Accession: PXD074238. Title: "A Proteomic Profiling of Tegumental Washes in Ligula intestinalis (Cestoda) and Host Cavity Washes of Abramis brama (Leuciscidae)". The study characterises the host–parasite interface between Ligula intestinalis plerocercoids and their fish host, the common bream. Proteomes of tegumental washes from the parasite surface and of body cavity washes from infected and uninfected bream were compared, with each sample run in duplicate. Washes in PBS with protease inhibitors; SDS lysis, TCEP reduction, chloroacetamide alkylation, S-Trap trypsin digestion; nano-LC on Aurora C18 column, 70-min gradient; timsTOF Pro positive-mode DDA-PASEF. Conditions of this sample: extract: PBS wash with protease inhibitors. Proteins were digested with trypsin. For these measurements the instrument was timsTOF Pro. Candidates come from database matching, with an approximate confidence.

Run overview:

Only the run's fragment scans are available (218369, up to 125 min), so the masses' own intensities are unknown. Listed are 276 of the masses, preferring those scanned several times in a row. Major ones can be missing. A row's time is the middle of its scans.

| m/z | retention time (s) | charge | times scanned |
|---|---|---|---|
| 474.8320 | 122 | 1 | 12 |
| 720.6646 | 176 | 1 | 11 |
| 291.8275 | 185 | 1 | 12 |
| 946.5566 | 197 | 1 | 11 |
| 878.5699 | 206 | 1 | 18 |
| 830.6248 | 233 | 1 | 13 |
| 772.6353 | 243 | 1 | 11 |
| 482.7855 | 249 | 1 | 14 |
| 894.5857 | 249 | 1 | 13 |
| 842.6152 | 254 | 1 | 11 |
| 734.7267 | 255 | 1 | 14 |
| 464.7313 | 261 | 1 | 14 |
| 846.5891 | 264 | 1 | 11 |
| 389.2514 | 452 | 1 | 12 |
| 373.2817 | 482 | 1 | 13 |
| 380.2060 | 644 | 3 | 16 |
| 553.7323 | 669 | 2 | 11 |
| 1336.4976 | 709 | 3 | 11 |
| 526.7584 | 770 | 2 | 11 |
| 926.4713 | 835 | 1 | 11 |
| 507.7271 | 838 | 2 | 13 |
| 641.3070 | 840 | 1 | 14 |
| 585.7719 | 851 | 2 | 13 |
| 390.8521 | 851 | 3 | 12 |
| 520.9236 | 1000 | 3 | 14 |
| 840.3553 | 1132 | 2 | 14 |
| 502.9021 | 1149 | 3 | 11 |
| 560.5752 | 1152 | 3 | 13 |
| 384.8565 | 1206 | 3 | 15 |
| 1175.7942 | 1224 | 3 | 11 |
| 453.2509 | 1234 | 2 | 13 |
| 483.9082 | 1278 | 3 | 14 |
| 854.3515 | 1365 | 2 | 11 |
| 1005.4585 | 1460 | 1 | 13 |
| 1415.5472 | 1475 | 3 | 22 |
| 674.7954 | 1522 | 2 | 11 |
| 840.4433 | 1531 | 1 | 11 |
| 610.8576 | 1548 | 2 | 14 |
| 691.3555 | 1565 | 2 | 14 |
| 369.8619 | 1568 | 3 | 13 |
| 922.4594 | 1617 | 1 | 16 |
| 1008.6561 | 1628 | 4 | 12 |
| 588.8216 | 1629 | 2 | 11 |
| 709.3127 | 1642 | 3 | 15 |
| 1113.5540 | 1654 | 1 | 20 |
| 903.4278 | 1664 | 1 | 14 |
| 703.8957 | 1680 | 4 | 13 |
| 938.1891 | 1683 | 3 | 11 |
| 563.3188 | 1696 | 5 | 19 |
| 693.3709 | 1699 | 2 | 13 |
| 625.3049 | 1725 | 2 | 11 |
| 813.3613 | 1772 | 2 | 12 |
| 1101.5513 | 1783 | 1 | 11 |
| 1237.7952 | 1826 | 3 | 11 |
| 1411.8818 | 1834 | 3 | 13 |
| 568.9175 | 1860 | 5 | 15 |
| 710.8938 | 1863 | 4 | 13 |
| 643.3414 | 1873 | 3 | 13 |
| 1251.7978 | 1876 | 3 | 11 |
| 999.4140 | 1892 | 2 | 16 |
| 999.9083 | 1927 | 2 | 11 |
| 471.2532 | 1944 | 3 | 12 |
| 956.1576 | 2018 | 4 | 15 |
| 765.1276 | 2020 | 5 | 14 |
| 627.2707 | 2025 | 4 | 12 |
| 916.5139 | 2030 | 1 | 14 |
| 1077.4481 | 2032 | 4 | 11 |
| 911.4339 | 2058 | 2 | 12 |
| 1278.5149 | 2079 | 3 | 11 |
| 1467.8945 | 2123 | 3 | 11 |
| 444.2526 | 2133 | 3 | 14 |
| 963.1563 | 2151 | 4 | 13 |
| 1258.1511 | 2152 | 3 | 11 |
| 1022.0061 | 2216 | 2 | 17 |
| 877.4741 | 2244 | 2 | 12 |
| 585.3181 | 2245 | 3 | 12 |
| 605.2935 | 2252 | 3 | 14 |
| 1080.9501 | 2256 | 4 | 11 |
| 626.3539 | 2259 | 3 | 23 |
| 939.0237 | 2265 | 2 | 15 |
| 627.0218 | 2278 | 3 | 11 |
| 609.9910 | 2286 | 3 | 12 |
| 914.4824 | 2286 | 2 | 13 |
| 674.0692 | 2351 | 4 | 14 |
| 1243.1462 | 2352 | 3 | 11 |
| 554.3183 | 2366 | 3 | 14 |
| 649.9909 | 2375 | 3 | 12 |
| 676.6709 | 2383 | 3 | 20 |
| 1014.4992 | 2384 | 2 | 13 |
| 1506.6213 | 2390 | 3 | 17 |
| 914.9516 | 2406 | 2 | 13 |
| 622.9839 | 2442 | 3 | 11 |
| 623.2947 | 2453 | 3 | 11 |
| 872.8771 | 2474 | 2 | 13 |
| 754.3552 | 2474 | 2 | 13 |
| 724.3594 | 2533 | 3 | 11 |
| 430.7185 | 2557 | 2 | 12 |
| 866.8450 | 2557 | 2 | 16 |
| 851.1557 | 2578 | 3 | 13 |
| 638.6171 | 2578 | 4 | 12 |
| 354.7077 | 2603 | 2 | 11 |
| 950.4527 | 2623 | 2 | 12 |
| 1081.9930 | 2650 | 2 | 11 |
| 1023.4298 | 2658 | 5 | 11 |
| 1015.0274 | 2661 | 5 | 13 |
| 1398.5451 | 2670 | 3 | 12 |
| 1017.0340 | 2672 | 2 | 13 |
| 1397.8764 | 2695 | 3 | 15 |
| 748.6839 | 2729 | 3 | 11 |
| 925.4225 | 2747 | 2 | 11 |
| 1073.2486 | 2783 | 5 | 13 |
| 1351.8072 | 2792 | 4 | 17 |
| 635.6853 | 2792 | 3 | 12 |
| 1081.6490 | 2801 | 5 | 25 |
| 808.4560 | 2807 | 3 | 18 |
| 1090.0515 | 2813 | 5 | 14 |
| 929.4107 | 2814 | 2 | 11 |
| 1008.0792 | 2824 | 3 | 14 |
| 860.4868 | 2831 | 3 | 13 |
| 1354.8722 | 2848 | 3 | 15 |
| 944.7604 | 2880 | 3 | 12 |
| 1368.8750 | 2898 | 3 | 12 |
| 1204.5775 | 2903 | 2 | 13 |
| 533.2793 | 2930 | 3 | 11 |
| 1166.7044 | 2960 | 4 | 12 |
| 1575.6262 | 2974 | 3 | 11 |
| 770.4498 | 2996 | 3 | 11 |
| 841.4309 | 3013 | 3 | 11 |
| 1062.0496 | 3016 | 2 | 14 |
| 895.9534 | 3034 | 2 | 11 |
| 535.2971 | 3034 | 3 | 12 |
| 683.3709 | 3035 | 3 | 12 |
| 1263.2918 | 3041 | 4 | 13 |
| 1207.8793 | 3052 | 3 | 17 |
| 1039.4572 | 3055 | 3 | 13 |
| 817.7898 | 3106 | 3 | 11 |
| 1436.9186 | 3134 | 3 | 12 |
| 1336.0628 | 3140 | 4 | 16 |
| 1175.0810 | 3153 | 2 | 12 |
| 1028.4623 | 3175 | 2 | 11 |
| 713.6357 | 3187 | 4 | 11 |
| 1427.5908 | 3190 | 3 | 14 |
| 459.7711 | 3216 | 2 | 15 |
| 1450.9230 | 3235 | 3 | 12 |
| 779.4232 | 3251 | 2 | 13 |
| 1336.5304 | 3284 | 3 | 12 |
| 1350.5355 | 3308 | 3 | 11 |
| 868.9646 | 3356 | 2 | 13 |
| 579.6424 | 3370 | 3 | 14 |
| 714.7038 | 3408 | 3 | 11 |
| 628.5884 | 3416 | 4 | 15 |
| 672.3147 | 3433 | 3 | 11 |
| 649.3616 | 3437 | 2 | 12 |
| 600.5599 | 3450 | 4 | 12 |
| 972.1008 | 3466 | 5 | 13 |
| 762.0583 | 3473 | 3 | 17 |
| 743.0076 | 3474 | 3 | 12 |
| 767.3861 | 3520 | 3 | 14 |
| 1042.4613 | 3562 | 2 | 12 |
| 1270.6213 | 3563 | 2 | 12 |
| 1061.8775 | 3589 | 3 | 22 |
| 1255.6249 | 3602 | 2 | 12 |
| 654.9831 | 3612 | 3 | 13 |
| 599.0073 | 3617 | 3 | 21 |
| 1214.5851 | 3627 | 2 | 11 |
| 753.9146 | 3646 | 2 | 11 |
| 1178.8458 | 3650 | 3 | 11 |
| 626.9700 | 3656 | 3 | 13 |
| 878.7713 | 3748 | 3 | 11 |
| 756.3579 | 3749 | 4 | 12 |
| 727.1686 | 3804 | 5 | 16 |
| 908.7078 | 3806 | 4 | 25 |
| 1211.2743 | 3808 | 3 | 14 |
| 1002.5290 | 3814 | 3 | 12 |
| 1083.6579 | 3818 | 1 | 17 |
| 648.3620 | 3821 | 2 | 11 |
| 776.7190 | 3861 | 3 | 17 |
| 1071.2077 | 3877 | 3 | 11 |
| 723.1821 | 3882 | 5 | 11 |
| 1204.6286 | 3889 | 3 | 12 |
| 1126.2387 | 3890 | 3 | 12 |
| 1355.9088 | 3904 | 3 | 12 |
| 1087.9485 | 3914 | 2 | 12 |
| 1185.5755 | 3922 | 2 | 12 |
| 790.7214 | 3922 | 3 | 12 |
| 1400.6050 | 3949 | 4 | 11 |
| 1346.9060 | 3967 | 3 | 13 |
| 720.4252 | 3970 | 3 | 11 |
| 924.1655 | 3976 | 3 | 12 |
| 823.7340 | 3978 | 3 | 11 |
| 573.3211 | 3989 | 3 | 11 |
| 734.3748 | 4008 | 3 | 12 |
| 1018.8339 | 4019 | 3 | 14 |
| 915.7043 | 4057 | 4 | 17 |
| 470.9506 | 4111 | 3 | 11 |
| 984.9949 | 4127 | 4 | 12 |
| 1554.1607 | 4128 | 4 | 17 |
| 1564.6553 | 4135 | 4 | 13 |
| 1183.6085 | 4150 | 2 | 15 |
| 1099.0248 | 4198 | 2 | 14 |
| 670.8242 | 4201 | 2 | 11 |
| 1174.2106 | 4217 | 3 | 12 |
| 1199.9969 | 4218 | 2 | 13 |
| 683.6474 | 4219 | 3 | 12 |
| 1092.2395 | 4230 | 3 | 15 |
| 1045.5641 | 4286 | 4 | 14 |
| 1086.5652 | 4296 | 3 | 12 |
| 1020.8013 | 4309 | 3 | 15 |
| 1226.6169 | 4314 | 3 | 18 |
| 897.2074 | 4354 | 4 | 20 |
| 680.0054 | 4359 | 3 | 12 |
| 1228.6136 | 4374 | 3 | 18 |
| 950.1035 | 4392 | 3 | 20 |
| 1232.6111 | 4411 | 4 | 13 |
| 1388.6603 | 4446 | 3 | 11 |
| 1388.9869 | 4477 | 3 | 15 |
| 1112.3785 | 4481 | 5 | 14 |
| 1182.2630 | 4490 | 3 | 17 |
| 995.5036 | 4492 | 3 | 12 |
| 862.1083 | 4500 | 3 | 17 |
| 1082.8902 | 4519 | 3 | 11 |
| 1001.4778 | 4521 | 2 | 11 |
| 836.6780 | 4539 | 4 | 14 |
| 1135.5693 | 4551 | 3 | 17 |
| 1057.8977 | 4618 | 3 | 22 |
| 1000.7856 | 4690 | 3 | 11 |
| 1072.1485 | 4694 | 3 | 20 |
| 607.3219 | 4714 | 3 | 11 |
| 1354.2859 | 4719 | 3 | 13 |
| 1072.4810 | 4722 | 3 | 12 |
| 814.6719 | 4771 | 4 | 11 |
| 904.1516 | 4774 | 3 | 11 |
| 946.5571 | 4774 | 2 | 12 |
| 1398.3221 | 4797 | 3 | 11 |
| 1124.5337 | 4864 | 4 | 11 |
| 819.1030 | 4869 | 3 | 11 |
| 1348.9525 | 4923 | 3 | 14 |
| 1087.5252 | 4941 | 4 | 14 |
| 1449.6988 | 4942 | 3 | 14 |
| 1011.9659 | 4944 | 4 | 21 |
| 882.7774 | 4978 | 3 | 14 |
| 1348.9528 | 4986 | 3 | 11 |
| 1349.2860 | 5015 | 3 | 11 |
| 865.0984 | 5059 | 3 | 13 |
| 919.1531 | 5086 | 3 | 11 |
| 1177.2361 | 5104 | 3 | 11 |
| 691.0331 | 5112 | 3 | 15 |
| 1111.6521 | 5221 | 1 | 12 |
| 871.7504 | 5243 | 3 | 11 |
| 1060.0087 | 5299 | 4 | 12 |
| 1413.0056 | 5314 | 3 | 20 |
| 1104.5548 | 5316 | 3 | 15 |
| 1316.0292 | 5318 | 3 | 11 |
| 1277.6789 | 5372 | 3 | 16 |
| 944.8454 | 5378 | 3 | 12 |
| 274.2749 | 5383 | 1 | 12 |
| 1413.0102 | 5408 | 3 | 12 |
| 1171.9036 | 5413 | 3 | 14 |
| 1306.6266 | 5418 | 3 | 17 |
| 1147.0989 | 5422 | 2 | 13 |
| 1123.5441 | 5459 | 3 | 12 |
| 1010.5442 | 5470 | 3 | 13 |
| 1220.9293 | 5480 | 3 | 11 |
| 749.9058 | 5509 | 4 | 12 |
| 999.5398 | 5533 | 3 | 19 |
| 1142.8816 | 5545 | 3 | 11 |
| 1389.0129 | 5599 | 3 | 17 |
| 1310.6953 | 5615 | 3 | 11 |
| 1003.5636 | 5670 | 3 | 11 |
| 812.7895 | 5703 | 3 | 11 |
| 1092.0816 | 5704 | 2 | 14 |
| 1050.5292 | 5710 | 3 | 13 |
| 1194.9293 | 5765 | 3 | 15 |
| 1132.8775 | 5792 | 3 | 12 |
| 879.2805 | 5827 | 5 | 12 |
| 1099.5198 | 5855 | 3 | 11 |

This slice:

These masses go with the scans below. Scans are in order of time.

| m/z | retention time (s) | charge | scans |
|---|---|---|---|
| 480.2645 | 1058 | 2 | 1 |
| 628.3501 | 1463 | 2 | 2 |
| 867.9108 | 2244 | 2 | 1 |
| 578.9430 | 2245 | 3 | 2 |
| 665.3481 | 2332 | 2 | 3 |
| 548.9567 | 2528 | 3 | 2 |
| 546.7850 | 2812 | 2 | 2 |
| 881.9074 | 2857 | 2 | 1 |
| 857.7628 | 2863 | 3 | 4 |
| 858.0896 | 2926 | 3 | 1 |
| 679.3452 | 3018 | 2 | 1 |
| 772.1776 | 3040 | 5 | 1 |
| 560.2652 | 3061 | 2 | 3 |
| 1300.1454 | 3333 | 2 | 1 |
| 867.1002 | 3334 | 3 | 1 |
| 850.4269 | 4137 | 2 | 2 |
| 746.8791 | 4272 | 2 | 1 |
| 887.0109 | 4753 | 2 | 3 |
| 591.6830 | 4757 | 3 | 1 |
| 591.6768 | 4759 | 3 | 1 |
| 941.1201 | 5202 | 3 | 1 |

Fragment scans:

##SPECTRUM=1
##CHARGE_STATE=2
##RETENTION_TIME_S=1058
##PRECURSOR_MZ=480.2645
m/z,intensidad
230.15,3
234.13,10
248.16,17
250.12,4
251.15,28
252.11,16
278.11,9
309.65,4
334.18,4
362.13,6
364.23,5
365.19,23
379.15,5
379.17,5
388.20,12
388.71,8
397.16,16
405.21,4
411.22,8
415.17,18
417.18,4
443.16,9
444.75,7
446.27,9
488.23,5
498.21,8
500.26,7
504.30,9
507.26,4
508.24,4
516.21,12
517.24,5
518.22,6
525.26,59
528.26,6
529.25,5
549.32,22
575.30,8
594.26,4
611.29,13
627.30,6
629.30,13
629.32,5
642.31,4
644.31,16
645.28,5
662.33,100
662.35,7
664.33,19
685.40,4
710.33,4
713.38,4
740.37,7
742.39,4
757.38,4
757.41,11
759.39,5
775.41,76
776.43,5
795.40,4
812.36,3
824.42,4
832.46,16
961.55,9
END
Labelled peaks:
  248.16 y2+ +TK
  411.22 y3+ +Y
  525.26 y4+ +N
  662.33 y5+ +H
  775.41 y6+ +L
  388.20 y6++
  444.75 y7++ +I
  549.32 b5+
  230.15 y2-H2O+
  507.26 y4-H2O+
  508.24 y4-NH3+
  644.31 y5-H2O+
  757.41 y6-H2O+
  795.40 b7-H2O+
  252.11 internal HN
  278.11 internal NY
  364.23 internal ILH
  365.19 internal LHN
  415.17 internal HNY
  528.26 internal LHNY
Likeliest peptide: AILHNYTK [probable, 95%]

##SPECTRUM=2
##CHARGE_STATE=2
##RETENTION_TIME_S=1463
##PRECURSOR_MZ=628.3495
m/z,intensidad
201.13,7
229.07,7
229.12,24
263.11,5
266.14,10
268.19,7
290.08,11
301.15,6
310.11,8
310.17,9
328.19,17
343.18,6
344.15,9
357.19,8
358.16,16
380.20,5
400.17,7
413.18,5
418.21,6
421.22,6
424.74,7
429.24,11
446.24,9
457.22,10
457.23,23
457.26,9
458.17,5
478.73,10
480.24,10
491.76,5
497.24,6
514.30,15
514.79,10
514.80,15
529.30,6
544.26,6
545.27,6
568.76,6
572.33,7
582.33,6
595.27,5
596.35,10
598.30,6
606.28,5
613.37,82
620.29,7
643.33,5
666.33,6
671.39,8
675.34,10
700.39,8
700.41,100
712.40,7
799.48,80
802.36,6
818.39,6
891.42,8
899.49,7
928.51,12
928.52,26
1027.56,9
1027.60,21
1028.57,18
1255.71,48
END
Labelled peaks:
  613.37 y5+
  700.41 y6+ +S
  799.48 y7+ +V
  1027.60 y9+ +DI
  514.30 y9++
  229.12 b2+ +ID
  344.15 b3+ +D
  457.23 b4+ +I
  643.33 b6+ +VS
  596.35 y5-NH3+
  429.24 a4+
  1255.71 precursor+
  328.19 internal DIV
  514.80 y9++ iso1
Likeliest peptide: IDDIVSGH(+15.99)KKK [possible, 45%]; alternatively something unlisted [possible, 55%]

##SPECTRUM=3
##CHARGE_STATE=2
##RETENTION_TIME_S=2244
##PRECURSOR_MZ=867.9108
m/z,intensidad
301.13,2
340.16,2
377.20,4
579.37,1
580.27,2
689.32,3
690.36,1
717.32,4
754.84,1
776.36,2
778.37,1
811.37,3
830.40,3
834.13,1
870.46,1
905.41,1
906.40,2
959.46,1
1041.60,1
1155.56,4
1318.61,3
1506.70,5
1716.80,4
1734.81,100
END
Labelled peaks:
  377.20 y3+ +AMR
  776.36 y7+
  905.41 y8+ +E
  1155.56 y10+ +HL
  1318.61 y11+ +Y
  1506.70 y13+ +ST
  811.37 y14++ +D
  580.27 b5+
  717.32 b6+ +H
  830.40 b7+ +L
  959.46 b8+ +E
  689.32 a6+
  1734.81 precursor+
Likeliest peptide: IDSTYHLEQVGDAMR [confident, 99%]

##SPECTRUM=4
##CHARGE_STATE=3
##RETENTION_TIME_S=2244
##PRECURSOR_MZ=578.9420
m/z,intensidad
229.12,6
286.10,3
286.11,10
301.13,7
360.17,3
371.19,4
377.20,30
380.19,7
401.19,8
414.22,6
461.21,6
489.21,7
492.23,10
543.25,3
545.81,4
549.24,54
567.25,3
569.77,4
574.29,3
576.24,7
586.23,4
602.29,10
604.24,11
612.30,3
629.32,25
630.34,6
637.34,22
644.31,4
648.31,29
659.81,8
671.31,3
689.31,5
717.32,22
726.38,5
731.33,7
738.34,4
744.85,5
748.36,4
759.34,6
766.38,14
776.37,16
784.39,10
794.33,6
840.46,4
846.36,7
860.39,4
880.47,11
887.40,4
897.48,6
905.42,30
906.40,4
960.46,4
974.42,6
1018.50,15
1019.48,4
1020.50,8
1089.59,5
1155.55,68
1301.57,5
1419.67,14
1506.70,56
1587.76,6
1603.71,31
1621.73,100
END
Same neutral mass as scan 3, at another charge and at about the same time. Shared peaks include scan 3's b6+, y3+, y7+, y8+, y10+ and y13+.
Labelled peaks:
  377.20 y3+ +AMR
  492.23 y4+ +D
  549.24 y5+ +G
  648.31 y6+ +V
  776.37 y7+ +Q
  905.42 y8+ +E
  1018.50 y9+ +L
  1155.55 y10+ +H
  659.81 y11++ +Y
  1419.67 y12+ +T
  1506.70 y13+ +S
  1621.73 y14+ +D
  229.12 b2+ +ID
  717.32 b6+
  360.17 y3-NH3+
  759.34 y7-NH3+
  887.40 y8-H2O+
  569.77 y10-NH3++
  744.85 y13-H2O++
  1603.71 y14-H2O+
  301.13 internal YH
  371.19 internal LEQ
  380.19 internal HLE
  414.22 internal YHL
  489.21 internal STYH
Likeliest peptide: IDSTYHLEQVGDAMR [confident, 99%]

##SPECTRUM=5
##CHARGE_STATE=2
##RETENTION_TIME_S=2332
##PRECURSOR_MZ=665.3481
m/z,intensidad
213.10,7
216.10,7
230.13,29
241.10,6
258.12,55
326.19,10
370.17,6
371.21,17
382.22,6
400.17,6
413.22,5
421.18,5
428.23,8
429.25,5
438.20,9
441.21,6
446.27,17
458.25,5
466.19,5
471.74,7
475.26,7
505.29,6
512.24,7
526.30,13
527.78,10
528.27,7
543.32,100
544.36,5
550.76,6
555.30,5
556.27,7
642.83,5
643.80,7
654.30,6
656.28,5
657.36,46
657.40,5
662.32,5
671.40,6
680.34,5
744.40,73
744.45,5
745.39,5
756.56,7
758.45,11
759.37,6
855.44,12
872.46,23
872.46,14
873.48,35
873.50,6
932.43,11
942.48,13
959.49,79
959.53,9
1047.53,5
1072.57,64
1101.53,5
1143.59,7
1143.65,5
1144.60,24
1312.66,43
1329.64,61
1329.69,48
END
Labelled peaks:
  446.27 y4+
  543.32 y5+ +P
  657.36 y6+ +N
  744.40 y7+ +S
  872.46 y8+ +Q
  959.49 y9+ +S
  1072.57 y10+ +L
  1143.59 y11+ +A
  258.12 b2+ +WA
  371.21 b3+ +L
  458.25 b4+ +S
  429.25 y4-NH3+
  526.30 y5-NH3+
  855.44 y8-NH3+
  471.74 y9-NH3++
  527.78 y10-H2O++
  528.27 y10-NH3++
  230.13 a2+
  1329.69 precursor+
  370.17 internal NPSA
Likeliest peptide: WALSQSNPSALR [confident, 99%]

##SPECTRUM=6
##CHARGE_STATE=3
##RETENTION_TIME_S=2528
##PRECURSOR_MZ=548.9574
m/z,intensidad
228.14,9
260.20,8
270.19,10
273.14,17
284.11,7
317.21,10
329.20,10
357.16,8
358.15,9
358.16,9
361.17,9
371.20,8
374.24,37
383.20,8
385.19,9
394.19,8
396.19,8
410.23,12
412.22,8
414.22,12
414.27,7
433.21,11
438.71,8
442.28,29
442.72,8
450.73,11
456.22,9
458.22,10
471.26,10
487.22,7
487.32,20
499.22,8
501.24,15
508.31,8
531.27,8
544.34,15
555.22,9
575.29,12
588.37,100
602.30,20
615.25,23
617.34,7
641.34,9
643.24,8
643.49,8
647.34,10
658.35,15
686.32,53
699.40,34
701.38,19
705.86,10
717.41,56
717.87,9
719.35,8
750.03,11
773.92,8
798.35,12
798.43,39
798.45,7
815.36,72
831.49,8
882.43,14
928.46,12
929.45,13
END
Labelled peaks:
  260.20 y2+ +LK
  317.21 y3+ +G
  374.24 y4+ +G
  487.32 y5+ +L
  588.37 y6+ +T
  717.41 y7+ +E
  641.34 y12++
  501.24 b4+
  686.32 b6+ +GQ
  815.36 b7+ +E
  928.46 b8+ +L
  699.40 y7-H2O+
  471.26 y9-H2O++
  798.35 b7-NH3+
  456.22 b8-NH3++
  358.15 internal YHG
Likeliest peptide: SLYHGQELETLGGLK [confident, 99%]

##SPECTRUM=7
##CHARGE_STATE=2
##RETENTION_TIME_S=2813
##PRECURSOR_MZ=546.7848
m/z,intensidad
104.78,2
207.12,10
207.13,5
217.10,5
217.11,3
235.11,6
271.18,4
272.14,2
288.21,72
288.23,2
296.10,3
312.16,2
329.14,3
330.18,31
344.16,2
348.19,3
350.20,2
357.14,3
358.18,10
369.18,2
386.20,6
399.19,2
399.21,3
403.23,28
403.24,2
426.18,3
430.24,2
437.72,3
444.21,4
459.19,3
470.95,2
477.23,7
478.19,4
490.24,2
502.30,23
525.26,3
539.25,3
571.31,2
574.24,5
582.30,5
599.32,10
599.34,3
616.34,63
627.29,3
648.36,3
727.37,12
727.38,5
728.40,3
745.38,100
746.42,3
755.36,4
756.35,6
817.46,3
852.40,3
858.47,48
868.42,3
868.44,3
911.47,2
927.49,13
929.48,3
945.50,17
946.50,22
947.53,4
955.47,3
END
Labelled peaks:
  288.21 y2+ +LR
  403.23 y3+ +D
  502.30 y4+ +V
  616.34 y5+ +N
  745.38 y6+ +E
  858.47 y7+ +L
  945.50 y8+ +S
  235.11 b2+ +FS
  348.19 b3+ +L
  477.23 b4+ +E
  271.18 y2-NH3+
  386.20 y3-NH3+
  599.32 y5-NH3+
  727.37 y6-H2O+
  927.49 y8-H2O+
  217.10 b2-H2O+
  330.18 b3-H2O+
  444.21 internal SLEN
Likeliest peptide: FSLENVDLR [confident, 99%]

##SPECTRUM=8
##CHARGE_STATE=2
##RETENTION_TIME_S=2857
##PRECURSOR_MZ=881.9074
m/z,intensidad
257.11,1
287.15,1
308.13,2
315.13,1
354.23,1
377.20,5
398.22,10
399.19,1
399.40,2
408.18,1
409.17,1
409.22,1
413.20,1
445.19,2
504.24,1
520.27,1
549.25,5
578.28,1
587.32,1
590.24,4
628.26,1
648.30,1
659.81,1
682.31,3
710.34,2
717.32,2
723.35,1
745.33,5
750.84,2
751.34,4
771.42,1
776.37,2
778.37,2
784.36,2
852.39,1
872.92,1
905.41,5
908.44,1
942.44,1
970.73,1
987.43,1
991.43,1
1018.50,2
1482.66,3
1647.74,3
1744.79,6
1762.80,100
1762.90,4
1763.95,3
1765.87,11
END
Against scan 3, this peptide measures about 27.99 Da heavier. The peaks in common include scan 3's y3+, y7+ and y8+. Shifted by that mass: that scan's b6+ to 745.33, b8+ to 987.43.
Labelled peaks:
  377.20 y3+ +AMR
  549.25 y5+ +GD
  648.30 y6+ +V
  776.37 y7+ +Q
  905.41 y8+ +E
  1018.50 y9+ +L
  578.28 y10++ +H
  659.81 y11++ +Y
  710.34 y12++ +T
  257.11 b2+ +(+27.99)-ID
  445.19 b4+ +ST
  745.33 b6+ +YH
  987.43 b8+ +LE
  590.24 b5-H2O+
  717.32 a6+
  872.92 precursor-H2O++
  1762.80 precursor+
Likeliest peptide: (+27.99)-IDSTYHLEQVGDAMR [probable, 85%]; alternatively something unlisted [unlikely, 15%]

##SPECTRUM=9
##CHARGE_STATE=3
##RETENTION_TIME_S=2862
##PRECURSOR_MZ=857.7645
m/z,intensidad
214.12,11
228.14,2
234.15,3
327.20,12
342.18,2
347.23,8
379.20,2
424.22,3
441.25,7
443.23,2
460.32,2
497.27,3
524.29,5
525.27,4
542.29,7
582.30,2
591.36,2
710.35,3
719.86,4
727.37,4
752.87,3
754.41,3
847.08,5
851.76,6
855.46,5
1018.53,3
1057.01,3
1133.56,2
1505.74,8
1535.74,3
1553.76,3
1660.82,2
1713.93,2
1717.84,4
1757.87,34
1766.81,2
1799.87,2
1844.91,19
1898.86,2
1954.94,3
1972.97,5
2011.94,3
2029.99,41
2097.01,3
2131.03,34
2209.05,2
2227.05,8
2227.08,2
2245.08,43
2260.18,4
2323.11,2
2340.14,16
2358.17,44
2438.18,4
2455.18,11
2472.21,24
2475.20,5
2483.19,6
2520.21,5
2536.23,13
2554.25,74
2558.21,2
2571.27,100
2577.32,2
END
Labelled peaks:
  234.15 y2+ +SK
  347.23 y3+ +L
  460.32 y4+ +I
  754.41 y6+ +FM(+15.99)
  855.46 y7+ +T
  1018.53 y8+ +Y
  1133.56 y9+ +D
  752.87 y12++ +KDQ
  1660.82 y14+ +GV
  1757.87 y15+ +P
  1844.91 y16+ +S
  1972.97 y17+ +Q
  2029.99 y18+ +G
  2131.03 y19+ +T
  2245.08 y20+ +N
  2358.17 y21+ +L
  2472.21 y22+ +N
  327.20 b3+ +VNL
  441.25 b4+ +N
  542.29 b5+ +T
  727.37 b7+ +GQ
  719.86 b14++
  1553.76 b15+ +D
  1057.01 y19-H2O++
  2227.08 y20-H2O+
  2340.14 y21-H2O+
  2455.18 y22-NH3+
  424.22 b4-NH3+
  524.29 b5-H2O+
  525.27 b5-NH3+
  710.35 b7-NH3+
  1535.74 b15-H2O+
  1799.87 b17-H2O+
  851.76 precursor-H2O+++
  2571.27 precursor+
  228.14 internal NL
  342.18 internal NLN
  443.23 internal NLNT
  497.27 internal PGVKD
Likeliest peptide: VNLNTGQSPGVKDQDYTFM(+15.99)ILSK [confident, 99%]

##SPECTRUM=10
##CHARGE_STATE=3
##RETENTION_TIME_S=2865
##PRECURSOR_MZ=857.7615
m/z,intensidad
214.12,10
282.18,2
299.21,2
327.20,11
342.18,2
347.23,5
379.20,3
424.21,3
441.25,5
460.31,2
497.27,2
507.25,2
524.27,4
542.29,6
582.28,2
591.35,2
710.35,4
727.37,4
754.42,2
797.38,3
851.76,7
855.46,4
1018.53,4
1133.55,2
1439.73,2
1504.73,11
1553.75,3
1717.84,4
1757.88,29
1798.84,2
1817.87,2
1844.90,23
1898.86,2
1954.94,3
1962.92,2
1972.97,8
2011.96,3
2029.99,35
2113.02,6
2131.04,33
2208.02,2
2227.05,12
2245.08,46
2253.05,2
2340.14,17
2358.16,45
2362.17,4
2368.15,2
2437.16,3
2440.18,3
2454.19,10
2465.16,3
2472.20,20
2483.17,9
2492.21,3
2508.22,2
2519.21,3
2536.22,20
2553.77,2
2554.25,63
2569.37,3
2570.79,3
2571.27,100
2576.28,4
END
Same precursor as scan 9 and at about the same time. The peaks in common include scan 9's y15+, y16+, y17+, y18+, y19+, y20+, y21+ and y22+.
Labelled peaks:
  347.23 y3+ +LSK
  460.31 y4+ +I
  754.42 y6+ +FM(+15.99)
  855.46 y7+ +T
  1018.53 y8+ +Y
  1133.55 y9+ +D
  1504.73 y12+ +KDQ
  1757.88 y15+ +PGV
  1844.90 y16+ +S
  1972.97 y17+ +Q
  2029.99 y18+ +G
  2131.04 y19+ +T
  2245.08 y20+ +N
  2358.16 y21+ +L
  2472.20 y22+ +N
  327.20 b3+ +VNL
  441.25 b4+ +N
  542.29 b5+ +T
  727.37 b7+ +GQ
  1553.75 b15+
  1817.87 b17+ +YT
  1954.94 y17-H2O+
  2113.02 y19-H2O+
  2227.05 y20-H2O+
  2340.14 y21-H2O+
  2454.19 y22-H2O+
  424.21 b4-NH3+
  582.28 b6-NH3+
  710.35 b7-NH3+
  797.38 b8-NH3+
  2208.02 b20-NH3+
  299.21 a3+
  851.76 precursor-H2O+++
  2571.27 precursor+
  342.18 internal NLN
  497.27 internal PGVKD
Likeliest peptide: VNLNTGQSPGVKDQDYTFM(+15.99)ILSK [confident, 99%]

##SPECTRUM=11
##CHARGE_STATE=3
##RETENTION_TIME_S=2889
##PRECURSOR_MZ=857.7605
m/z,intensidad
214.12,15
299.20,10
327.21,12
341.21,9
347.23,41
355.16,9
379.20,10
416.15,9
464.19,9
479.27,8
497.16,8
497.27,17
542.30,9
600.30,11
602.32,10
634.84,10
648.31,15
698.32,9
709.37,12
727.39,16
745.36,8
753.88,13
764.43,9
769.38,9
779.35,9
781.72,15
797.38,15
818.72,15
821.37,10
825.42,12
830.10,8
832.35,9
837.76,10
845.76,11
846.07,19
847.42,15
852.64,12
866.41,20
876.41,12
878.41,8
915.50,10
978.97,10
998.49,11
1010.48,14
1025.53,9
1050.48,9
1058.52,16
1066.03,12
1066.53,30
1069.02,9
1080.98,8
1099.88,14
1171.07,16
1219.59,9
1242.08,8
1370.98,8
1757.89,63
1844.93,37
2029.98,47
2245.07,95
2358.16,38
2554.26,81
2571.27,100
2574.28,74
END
Labelled peaks: none made
Likeliest peptide: no reliable match

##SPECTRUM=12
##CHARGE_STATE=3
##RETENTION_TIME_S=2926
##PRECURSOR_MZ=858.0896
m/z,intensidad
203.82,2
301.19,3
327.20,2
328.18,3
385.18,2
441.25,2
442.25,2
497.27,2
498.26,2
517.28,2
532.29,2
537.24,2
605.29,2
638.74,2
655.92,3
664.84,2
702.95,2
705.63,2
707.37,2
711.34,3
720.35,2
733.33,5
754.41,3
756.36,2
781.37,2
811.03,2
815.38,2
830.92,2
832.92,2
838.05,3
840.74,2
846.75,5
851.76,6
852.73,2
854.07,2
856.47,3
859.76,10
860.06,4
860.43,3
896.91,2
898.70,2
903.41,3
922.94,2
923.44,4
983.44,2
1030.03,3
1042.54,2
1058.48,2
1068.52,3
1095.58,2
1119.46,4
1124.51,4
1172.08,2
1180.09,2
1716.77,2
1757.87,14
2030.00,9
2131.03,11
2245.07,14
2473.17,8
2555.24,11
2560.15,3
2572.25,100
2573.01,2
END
Against scan 9, the neutral mass is about 0.98 Da heavier. The peaks in common include scan 9's y6+, y15+, y18+, y19+ and y20+. Moved by the same mass, divided by the ion's charge: scan 9's b3+ to 328.18, b14++ to 720.35, y22+ to 2473.17.
Labelled peaks:
  754.41 y6+
  830.92 y14++
  1757.87 y15+ +P
  922.94 y16++ +S
  2030.00 y18+ +GQ
  2131.03 y19+ +T
  2245.07 y20+ +N
  2473.17 y22+ +N(+0.98)L
  328.18 b3+ +VN(+0.98)L
  815.38 b8+
  1068.52 b11+ +PGV
  720.35 b14++ +KDQ
  983.44 b18++
  711.34 b14-H2O++
  2572.25 precursor+
  497.27 internal PGVKD
  923.44 y16++ iso1
Likeliest peptide: VN(+0.98)LNTGQSPGVKDQDYTFM(+15.99)ILSK [likely, 70%]; alternatively VNLN(+0.98)TGQSPGVKDQDYTFM(+15.99)ILSK [unlikely, 10%]; alternatively VNLNTGQ(+0.98)SPGVKDQDYTFM(+15.99)ILSK [unlikely, 5%]; alternatively something unlisted [unlikely, 15%]
The peaks do not settle the modification site.

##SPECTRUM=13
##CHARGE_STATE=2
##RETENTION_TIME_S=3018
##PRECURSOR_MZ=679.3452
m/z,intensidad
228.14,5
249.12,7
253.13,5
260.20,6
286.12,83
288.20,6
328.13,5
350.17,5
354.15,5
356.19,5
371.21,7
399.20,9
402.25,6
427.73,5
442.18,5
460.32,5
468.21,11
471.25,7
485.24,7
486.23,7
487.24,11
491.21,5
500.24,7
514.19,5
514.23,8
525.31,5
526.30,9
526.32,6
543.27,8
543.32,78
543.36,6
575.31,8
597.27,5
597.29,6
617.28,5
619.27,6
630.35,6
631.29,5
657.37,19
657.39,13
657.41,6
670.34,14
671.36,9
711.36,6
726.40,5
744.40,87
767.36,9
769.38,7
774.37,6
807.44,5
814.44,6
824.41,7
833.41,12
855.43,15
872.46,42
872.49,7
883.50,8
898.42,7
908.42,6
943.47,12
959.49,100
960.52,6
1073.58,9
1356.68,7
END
Against scan 5, this peptide measures about 27.99 Da heavier. The peaks in common include scan 5's y5+, y6+, y7+, y8+ and y9+. Shifted by that mass: that scan's b2+ to 286.12, b3+ to 399.20, b4+ to 486.23.
Labelled peaks:
  288.20 y2+ +LR
  543.32 y5+ +PSA
  657.37 y6+ +N
  744.40 y7+ +S
  872.46 y8+ +Q
  959.49 y9+ +S
  286.12 b2+ +(+27.99)-WA
  399.20 b3+ +L
  486.23 b4+ +S
  525.31 y5-H2O+
  526.30 y5-NH3+
  726.40 y7-H2O+
  855.43 y8-NH3+
  427.73 y8-H2O++
  471.25 y9-H2O++
  597.27 b5-NH3+
  371.21 a3+
  670.34 precursor-H2O++
Likeliest peptide: (+27.99)-WALSQSNPSALR [probable, 85%]; alternatively something unlisted [unlikely, 15%]

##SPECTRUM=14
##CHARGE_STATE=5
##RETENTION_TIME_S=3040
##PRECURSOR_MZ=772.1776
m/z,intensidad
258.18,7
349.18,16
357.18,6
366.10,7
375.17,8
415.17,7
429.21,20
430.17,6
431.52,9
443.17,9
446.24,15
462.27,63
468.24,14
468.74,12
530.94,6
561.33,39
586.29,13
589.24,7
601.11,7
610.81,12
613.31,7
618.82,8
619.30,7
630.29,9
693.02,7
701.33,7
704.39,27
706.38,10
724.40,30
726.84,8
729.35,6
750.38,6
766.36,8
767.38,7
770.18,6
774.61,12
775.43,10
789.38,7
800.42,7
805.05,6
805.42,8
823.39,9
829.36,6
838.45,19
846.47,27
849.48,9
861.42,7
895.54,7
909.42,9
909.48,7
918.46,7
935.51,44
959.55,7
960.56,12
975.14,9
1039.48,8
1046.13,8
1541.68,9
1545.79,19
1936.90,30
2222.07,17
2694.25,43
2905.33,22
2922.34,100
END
Labelled peaks:
  349.18 y3+ +SSR
  462.27 y4+ +L
  561.33 y5+ +V
  724.40 y6+ +Y
  838.45 y7+ +N
  935.51 y8+ +P
  468.24 y8++
  415.17 b4+
  706.38 y6-H2O+
  918.46 y8-NH3+
  1545.79 b14-H2O+
  357.18 internal ENL
  430.17 internal NWE
  446.24 internal GYKP
Likeliest peptide: HGGYKPTDKHLTDLNWENLKGGDDLDPNYVLSSR via the M+2 peak [unlikely, 30%]; alternatively HGGYKPTDKHLTDLNWEN(+0.98)LKGGDDLDPNYVLSSR via the M+1 peak [unlikely, 20%]; alternatively HGGYKPTDKHLTDLN(+0.98)WENLKGGDDLDPNYVLSSR via the M+1 peak [unlikely, 15%]; alternatively something unlisted [unlikely, 35%]
The extra dalton could be deamidation or an isotope peak.

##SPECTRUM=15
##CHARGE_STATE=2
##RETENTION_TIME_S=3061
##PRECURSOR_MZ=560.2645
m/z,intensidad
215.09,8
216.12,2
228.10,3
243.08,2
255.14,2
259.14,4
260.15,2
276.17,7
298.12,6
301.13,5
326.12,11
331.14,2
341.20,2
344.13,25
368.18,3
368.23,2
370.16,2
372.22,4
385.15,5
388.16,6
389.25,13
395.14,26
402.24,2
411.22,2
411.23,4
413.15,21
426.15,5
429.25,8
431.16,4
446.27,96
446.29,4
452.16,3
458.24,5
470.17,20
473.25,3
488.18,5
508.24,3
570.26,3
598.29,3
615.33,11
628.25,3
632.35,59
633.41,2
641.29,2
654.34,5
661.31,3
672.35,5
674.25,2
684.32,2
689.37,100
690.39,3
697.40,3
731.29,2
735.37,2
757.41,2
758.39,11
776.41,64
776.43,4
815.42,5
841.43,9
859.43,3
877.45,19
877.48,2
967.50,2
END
Labelled peaks:
  276.17 y2+ +TR
  389.25 y3+ +L
  446.27 y4+ +G
  632.35 y5+ +W
  689.37 y6+ +G
  776.41 y7+ +S
  877.45 y8+ +T
  243.08 b2+ +C(+39.99)V
  344.13 b3+ +T
  431.16 b4+ +S
  488.18 b5+ +G
  674.25 b6+ +W
  731.29 b7+ +G
  259.14 y2-NH3+
  372.22 y3-NH3+
  429.25 y4-NH3+
  615.33 y5-NH3+
  672.35 y6-NH3+
  758.39 y7-H2O+
  859.43 y8-H2O+
  326.12 b3-H2O+
  413.15 b4-H2O+
  470.17 b5-H2O+
  301.13 internal GWG
  331.14 internal SGW
  388.16 internal SGWG
  458.24 internal WGLT
Likeliest peptide: C(+39.99)VTSGWGLTR [likely, 75%]; alternatively something unlisted [unlikely, 25%]

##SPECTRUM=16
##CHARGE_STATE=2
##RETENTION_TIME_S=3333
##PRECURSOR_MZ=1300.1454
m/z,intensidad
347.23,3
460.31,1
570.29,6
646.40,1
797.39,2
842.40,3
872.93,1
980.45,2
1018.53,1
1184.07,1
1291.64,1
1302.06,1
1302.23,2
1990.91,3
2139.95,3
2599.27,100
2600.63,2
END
Labelled peaks:
  347.23 y3+ +LSK
  460.31 y4+ +I
  1018.53 y8+
  570.29 b5+
  842.40 b8+ +GQS
  2139.95 b19+
  2599.27 precursor+
Likeliest peptide: (+27.99)-VNLNTGQSPGVKDQDYTFM(+15.99)ILSK [unlikely, 35%]; alternatively something unlisted [likely, 65%]

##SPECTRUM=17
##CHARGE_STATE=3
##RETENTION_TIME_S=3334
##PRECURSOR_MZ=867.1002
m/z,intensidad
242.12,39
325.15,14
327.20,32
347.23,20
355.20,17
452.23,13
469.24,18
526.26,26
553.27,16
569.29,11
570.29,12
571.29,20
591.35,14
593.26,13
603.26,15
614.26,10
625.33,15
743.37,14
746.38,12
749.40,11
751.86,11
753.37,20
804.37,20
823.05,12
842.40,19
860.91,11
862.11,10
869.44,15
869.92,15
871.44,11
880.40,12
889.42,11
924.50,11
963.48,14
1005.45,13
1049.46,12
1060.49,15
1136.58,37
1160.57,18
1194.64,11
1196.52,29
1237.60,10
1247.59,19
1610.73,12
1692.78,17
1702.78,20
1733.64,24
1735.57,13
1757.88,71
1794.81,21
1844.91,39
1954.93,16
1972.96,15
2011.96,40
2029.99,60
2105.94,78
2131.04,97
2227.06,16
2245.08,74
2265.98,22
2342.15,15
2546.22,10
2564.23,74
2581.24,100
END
Labelled peaks:
  347.23 y3+ +LSK
  591.35 y5+ +MI
  1757.88 y15+
  1844.91 y16+ +S
  1972.96 y17+ +Q
  2029.99 y18+ +G
  2131.04 y19+ +T
  2245.08 y20+ +N
  242.12 b2+ +(+27.99)-VN
  355.20 b3+ +L
  469.24 b4+ +N
  570.29 b5+ +T
  842.40 b8+ +GQS
  1954.93 y17-H2O+
  2011.96 y18-H2O+
  2227.06 y20-H2O+
  553.27 b5-NH3+
  327.20 a3+
Likeliest peptide: (+27.99)-VNLNTGQSP(+15.99)GVKDQDYTFMILSK [possible, 40%]; alternatively something unlisted [possible, 60%]

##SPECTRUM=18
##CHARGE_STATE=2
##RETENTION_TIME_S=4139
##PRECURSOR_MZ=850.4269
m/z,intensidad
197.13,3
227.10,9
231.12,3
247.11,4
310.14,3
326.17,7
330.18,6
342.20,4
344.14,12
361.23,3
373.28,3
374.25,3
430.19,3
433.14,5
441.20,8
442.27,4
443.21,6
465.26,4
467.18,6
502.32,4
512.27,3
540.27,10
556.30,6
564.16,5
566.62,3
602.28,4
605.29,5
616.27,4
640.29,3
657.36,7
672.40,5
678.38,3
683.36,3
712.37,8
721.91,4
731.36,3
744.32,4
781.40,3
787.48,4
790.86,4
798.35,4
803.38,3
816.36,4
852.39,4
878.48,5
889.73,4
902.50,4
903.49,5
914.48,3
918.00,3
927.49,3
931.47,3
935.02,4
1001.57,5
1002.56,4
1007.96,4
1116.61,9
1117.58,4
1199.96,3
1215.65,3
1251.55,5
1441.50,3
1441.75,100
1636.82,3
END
Labelled peaks:
  373.28 y3+ +ILK
  502.32 y4+ +E
  787.48 y6+ +VW
  902.50 y7+ +D
  1001.57 y8+ +V
  1116.61 y9+ +D
  1215.65 y10+ +V
  1441.75 y12+ +PE
  798.35 b7+
  712.37 y12-H2O++
  467.18 b4-H2O+
  326.17 internal PEV
  344.14 internal EVD
  441.20 internal PEVD
  443.21 internal EVDV
  540.27 internal PEVDV
Likeliest peptide: EEPEVDVDVWEILK [confident, 99%]

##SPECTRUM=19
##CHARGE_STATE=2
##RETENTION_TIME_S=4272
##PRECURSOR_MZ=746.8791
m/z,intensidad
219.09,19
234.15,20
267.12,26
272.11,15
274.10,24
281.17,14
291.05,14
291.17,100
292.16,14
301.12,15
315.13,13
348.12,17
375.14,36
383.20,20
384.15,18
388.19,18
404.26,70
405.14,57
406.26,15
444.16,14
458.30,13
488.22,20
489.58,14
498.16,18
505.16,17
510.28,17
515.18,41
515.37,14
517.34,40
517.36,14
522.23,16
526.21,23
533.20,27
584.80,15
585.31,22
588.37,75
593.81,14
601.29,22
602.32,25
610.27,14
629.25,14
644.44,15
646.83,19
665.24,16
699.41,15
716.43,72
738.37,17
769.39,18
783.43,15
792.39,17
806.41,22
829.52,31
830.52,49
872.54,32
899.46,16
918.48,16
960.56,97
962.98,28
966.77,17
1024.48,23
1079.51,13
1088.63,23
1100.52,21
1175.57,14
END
Labelled peaks:
  234.15 y2+ +SK
  291.17 y3+ +G
  404.26 y4+ +L
  517.34 y5+ +L
  588.37 y6+ +A
  716.43 y7+ +Q
  829.52 y8+ +L
  960.56 y9+ +M
  1088.63 y10+ +Q
  602.32 y11++ +D
  405.14 b4+
  533.20 b5+ +Q
  699.41 y7-NH3+
  406.26 y8-H2O++
  593.81 y11-NH3++
  272.11 b3-H2O+
  515.18 b5-H2O+
  738.37 precursor-NH3++
  274.10 internal SAD
  488.22 internal DQML
Likeliest peptide: MSADQMLQALLGSK [confident, 99%]

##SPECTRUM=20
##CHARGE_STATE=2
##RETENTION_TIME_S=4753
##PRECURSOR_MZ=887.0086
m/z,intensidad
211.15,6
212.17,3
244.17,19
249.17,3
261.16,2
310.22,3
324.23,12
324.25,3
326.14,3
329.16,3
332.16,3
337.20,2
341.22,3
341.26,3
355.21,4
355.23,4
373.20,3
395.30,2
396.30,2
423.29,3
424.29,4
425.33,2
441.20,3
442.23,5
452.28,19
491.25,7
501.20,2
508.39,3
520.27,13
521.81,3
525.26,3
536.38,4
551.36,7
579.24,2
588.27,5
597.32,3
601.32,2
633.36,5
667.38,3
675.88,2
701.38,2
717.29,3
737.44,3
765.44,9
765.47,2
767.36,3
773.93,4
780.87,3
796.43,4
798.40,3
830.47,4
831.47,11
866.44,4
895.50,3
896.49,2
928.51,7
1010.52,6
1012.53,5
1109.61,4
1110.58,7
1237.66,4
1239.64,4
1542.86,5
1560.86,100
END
Labelled peaks:
  244.17 y2+ +PK
  373.20 y3+ +E
  520.27 y4+ +F
  633.36 y5+ +I
  796.43 y6+ +Y
  895.50 y7+ +V
  1010.52 y8+ +D
  1237.66 y10+ +QV
  675.88 y11++ +L
  1560.86 y13+ +PL
  830.47 y14++ +V
  310.22 b3+ +LVP
  423.29 b4+ +L
  536.38 b5+ +L
  1542.86 y13-H2O+
  395.30 a4+
  508.39 a5+
  211.15 internal PL
  261.16 internal IF
  324.23 internal PLL
  491.25 internal DVYI
  551.36 internal PLLQV
Likeliest peptide: LVPLLQVDVYIFEPK [confident, 99%]

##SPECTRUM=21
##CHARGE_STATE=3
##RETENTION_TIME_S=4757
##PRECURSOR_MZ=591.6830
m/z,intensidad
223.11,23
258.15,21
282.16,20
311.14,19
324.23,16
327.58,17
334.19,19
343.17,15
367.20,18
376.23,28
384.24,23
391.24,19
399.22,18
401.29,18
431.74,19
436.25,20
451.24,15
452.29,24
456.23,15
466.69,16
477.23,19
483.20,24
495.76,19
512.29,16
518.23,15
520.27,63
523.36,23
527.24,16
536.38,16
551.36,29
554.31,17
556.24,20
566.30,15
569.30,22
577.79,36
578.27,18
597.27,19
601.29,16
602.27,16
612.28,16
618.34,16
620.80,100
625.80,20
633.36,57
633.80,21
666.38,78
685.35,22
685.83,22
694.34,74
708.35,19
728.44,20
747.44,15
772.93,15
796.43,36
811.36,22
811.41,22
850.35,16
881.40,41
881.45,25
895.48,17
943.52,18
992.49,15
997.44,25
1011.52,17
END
Same neutral mass as scan 20, in a different charge state and at about the same time. Shared peaks include that scan's b5+, y4+, y5+, y6+ and y7+.
Labelled peaks:
  520.27 y4+
  633.36 y5+ +I
  796.43 y6+ +Y
  895.48 y7+ +V
  536.38 b5+
Likeliest peptide: LVPLLQVDVYIFEPK [probable, 90%]

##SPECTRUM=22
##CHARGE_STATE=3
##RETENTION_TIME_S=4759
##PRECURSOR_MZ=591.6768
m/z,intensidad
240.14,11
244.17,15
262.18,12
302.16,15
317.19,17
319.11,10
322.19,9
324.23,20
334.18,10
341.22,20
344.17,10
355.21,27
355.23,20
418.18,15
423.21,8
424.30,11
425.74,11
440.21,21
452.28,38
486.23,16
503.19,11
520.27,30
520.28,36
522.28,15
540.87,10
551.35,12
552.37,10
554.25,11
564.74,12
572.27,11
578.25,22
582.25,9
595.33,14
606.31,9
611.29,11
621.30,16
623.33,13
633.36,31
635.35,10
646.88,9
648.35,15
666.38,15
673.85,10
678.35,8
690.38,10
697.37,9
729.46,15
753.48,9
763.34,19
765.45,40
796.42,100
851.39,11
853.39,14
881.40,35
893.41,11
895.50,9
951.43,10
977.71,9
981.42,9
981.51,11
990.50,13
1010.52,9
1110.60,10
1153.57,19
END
The same neutral mass as scan 20, at another charge and at about the same time. Recurring here: scan 20's y2+, y4+, y5+, y6+, y7+ and y8+.
Labelled peaks:
  244.17 y2+ +PK
  520.28 y4+ +FE
  633.36 y5+ +I
  317.19 y5++
  796.42 y6+ +Y
  895.50 y7+ +V
  1010.52 y8+ +D
  324.23 internal PLL
  666.38 internal PLLQVD
Likeliest peptide: LVPLLQVDVYIFEPK [probable, 90%]

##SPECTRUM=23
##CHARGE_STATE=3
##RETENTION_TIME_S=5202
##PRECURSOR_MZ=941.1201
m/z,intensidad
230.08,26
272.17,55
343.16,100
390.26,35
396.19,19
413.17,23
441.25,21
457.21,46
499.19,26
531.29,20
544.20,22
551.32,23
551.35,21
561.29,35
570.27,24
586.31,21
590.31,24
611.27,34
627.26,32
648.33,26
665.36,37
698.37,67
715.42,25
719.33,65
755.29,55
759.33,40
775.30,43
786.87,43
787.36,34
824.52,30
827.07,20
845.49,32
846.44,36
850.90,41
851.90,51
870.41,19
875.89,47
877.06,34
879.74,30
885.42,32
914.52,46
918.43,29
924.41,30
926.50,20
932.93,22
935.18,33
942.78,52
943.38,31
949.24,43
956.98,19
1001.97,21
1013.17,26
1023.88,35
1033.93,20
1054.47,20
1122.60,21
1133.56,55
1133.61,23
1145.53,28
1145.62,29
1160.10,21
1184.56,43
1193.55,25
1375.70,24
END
Labelled peaks:
  413.17 y3+ +C(+57.02)PH
  544.20 y4+ +M
  1184.56 y10+
  786.87 y13++ +PQY
  850.90 y14++ +Q
  827.07 y20+++
  230.08 b2+ +DN
  343.16 b3+ +I
  698.37 b6+ +IEL
  755.29 y6-H2O+
Likeliest peptide: DNIIELFLYQPQYLNAIQTMC(+57.02)PH [possible, 60%]; alternatively something unlisted [possible, 40%]

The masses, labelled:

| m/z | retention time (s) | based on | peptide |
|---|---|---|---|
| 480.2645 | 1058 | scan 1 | AILHNYTK |
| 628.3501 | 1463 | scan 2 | IDDIVSGH(+15.99)KKK (only a guess) |
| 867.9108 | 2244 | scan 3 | IDSTYHLEQVGDAMR |
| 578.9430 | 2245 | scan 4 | IDSTYHLEQVGDAMR |
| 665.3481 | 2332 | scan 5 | WALSQSNPSALR |
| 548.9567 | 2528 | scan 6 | SLYHGQELETLGGLK |
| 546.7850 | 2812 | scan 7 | FSLENVDLR |
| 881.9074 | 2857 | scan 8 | (+27.99)-IDSTYHLEQVGDAMR |
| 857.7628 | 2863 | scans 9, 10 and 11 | VNLNTGQSPGVKDQDYTFM(+15.99)ILSK |
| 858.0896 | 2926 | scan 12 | VN(+0.98)LNTGQSPGVKDQDYTFM(+15.99)ILSK (site uncertain) |
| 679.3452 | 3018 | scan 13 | (+27.99)-WALSQSNPSALR |
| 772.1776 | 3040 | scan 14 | HGGYKPTDKHLTDLNWENLKGGDDLDPNYVLSSR via the M+2 peak (only a guess) |
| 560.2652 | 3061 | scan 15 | C(+39.99)VTSGWGLTR (uncertain) |
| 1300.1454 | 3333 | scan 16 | (+27.99)-VNLNTGQSPGVKDQDYTFM(+15.99)ILSK (only a guess) |
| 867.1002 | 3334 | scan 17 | (+27.99)-VNLNTGQSP(+15.99)GVKDQDYTFMILSK (only a guess) |
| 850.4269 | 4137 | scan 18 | EEPEVDVDVWEILK |
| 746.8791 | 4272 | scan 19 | MSADQMLQALLGSK |
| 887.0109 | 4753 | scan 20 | LVPLLQVDVYIFEPK |
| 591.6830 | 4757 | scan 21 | LVPLLQVDVYIFEPK |
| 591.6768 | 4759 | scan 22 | LVPLLQVDVYIFEPK |
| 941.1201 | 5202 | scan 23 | DNIIELFLYQPQYLNAIQTMC(+57.02)PH (uncertain) |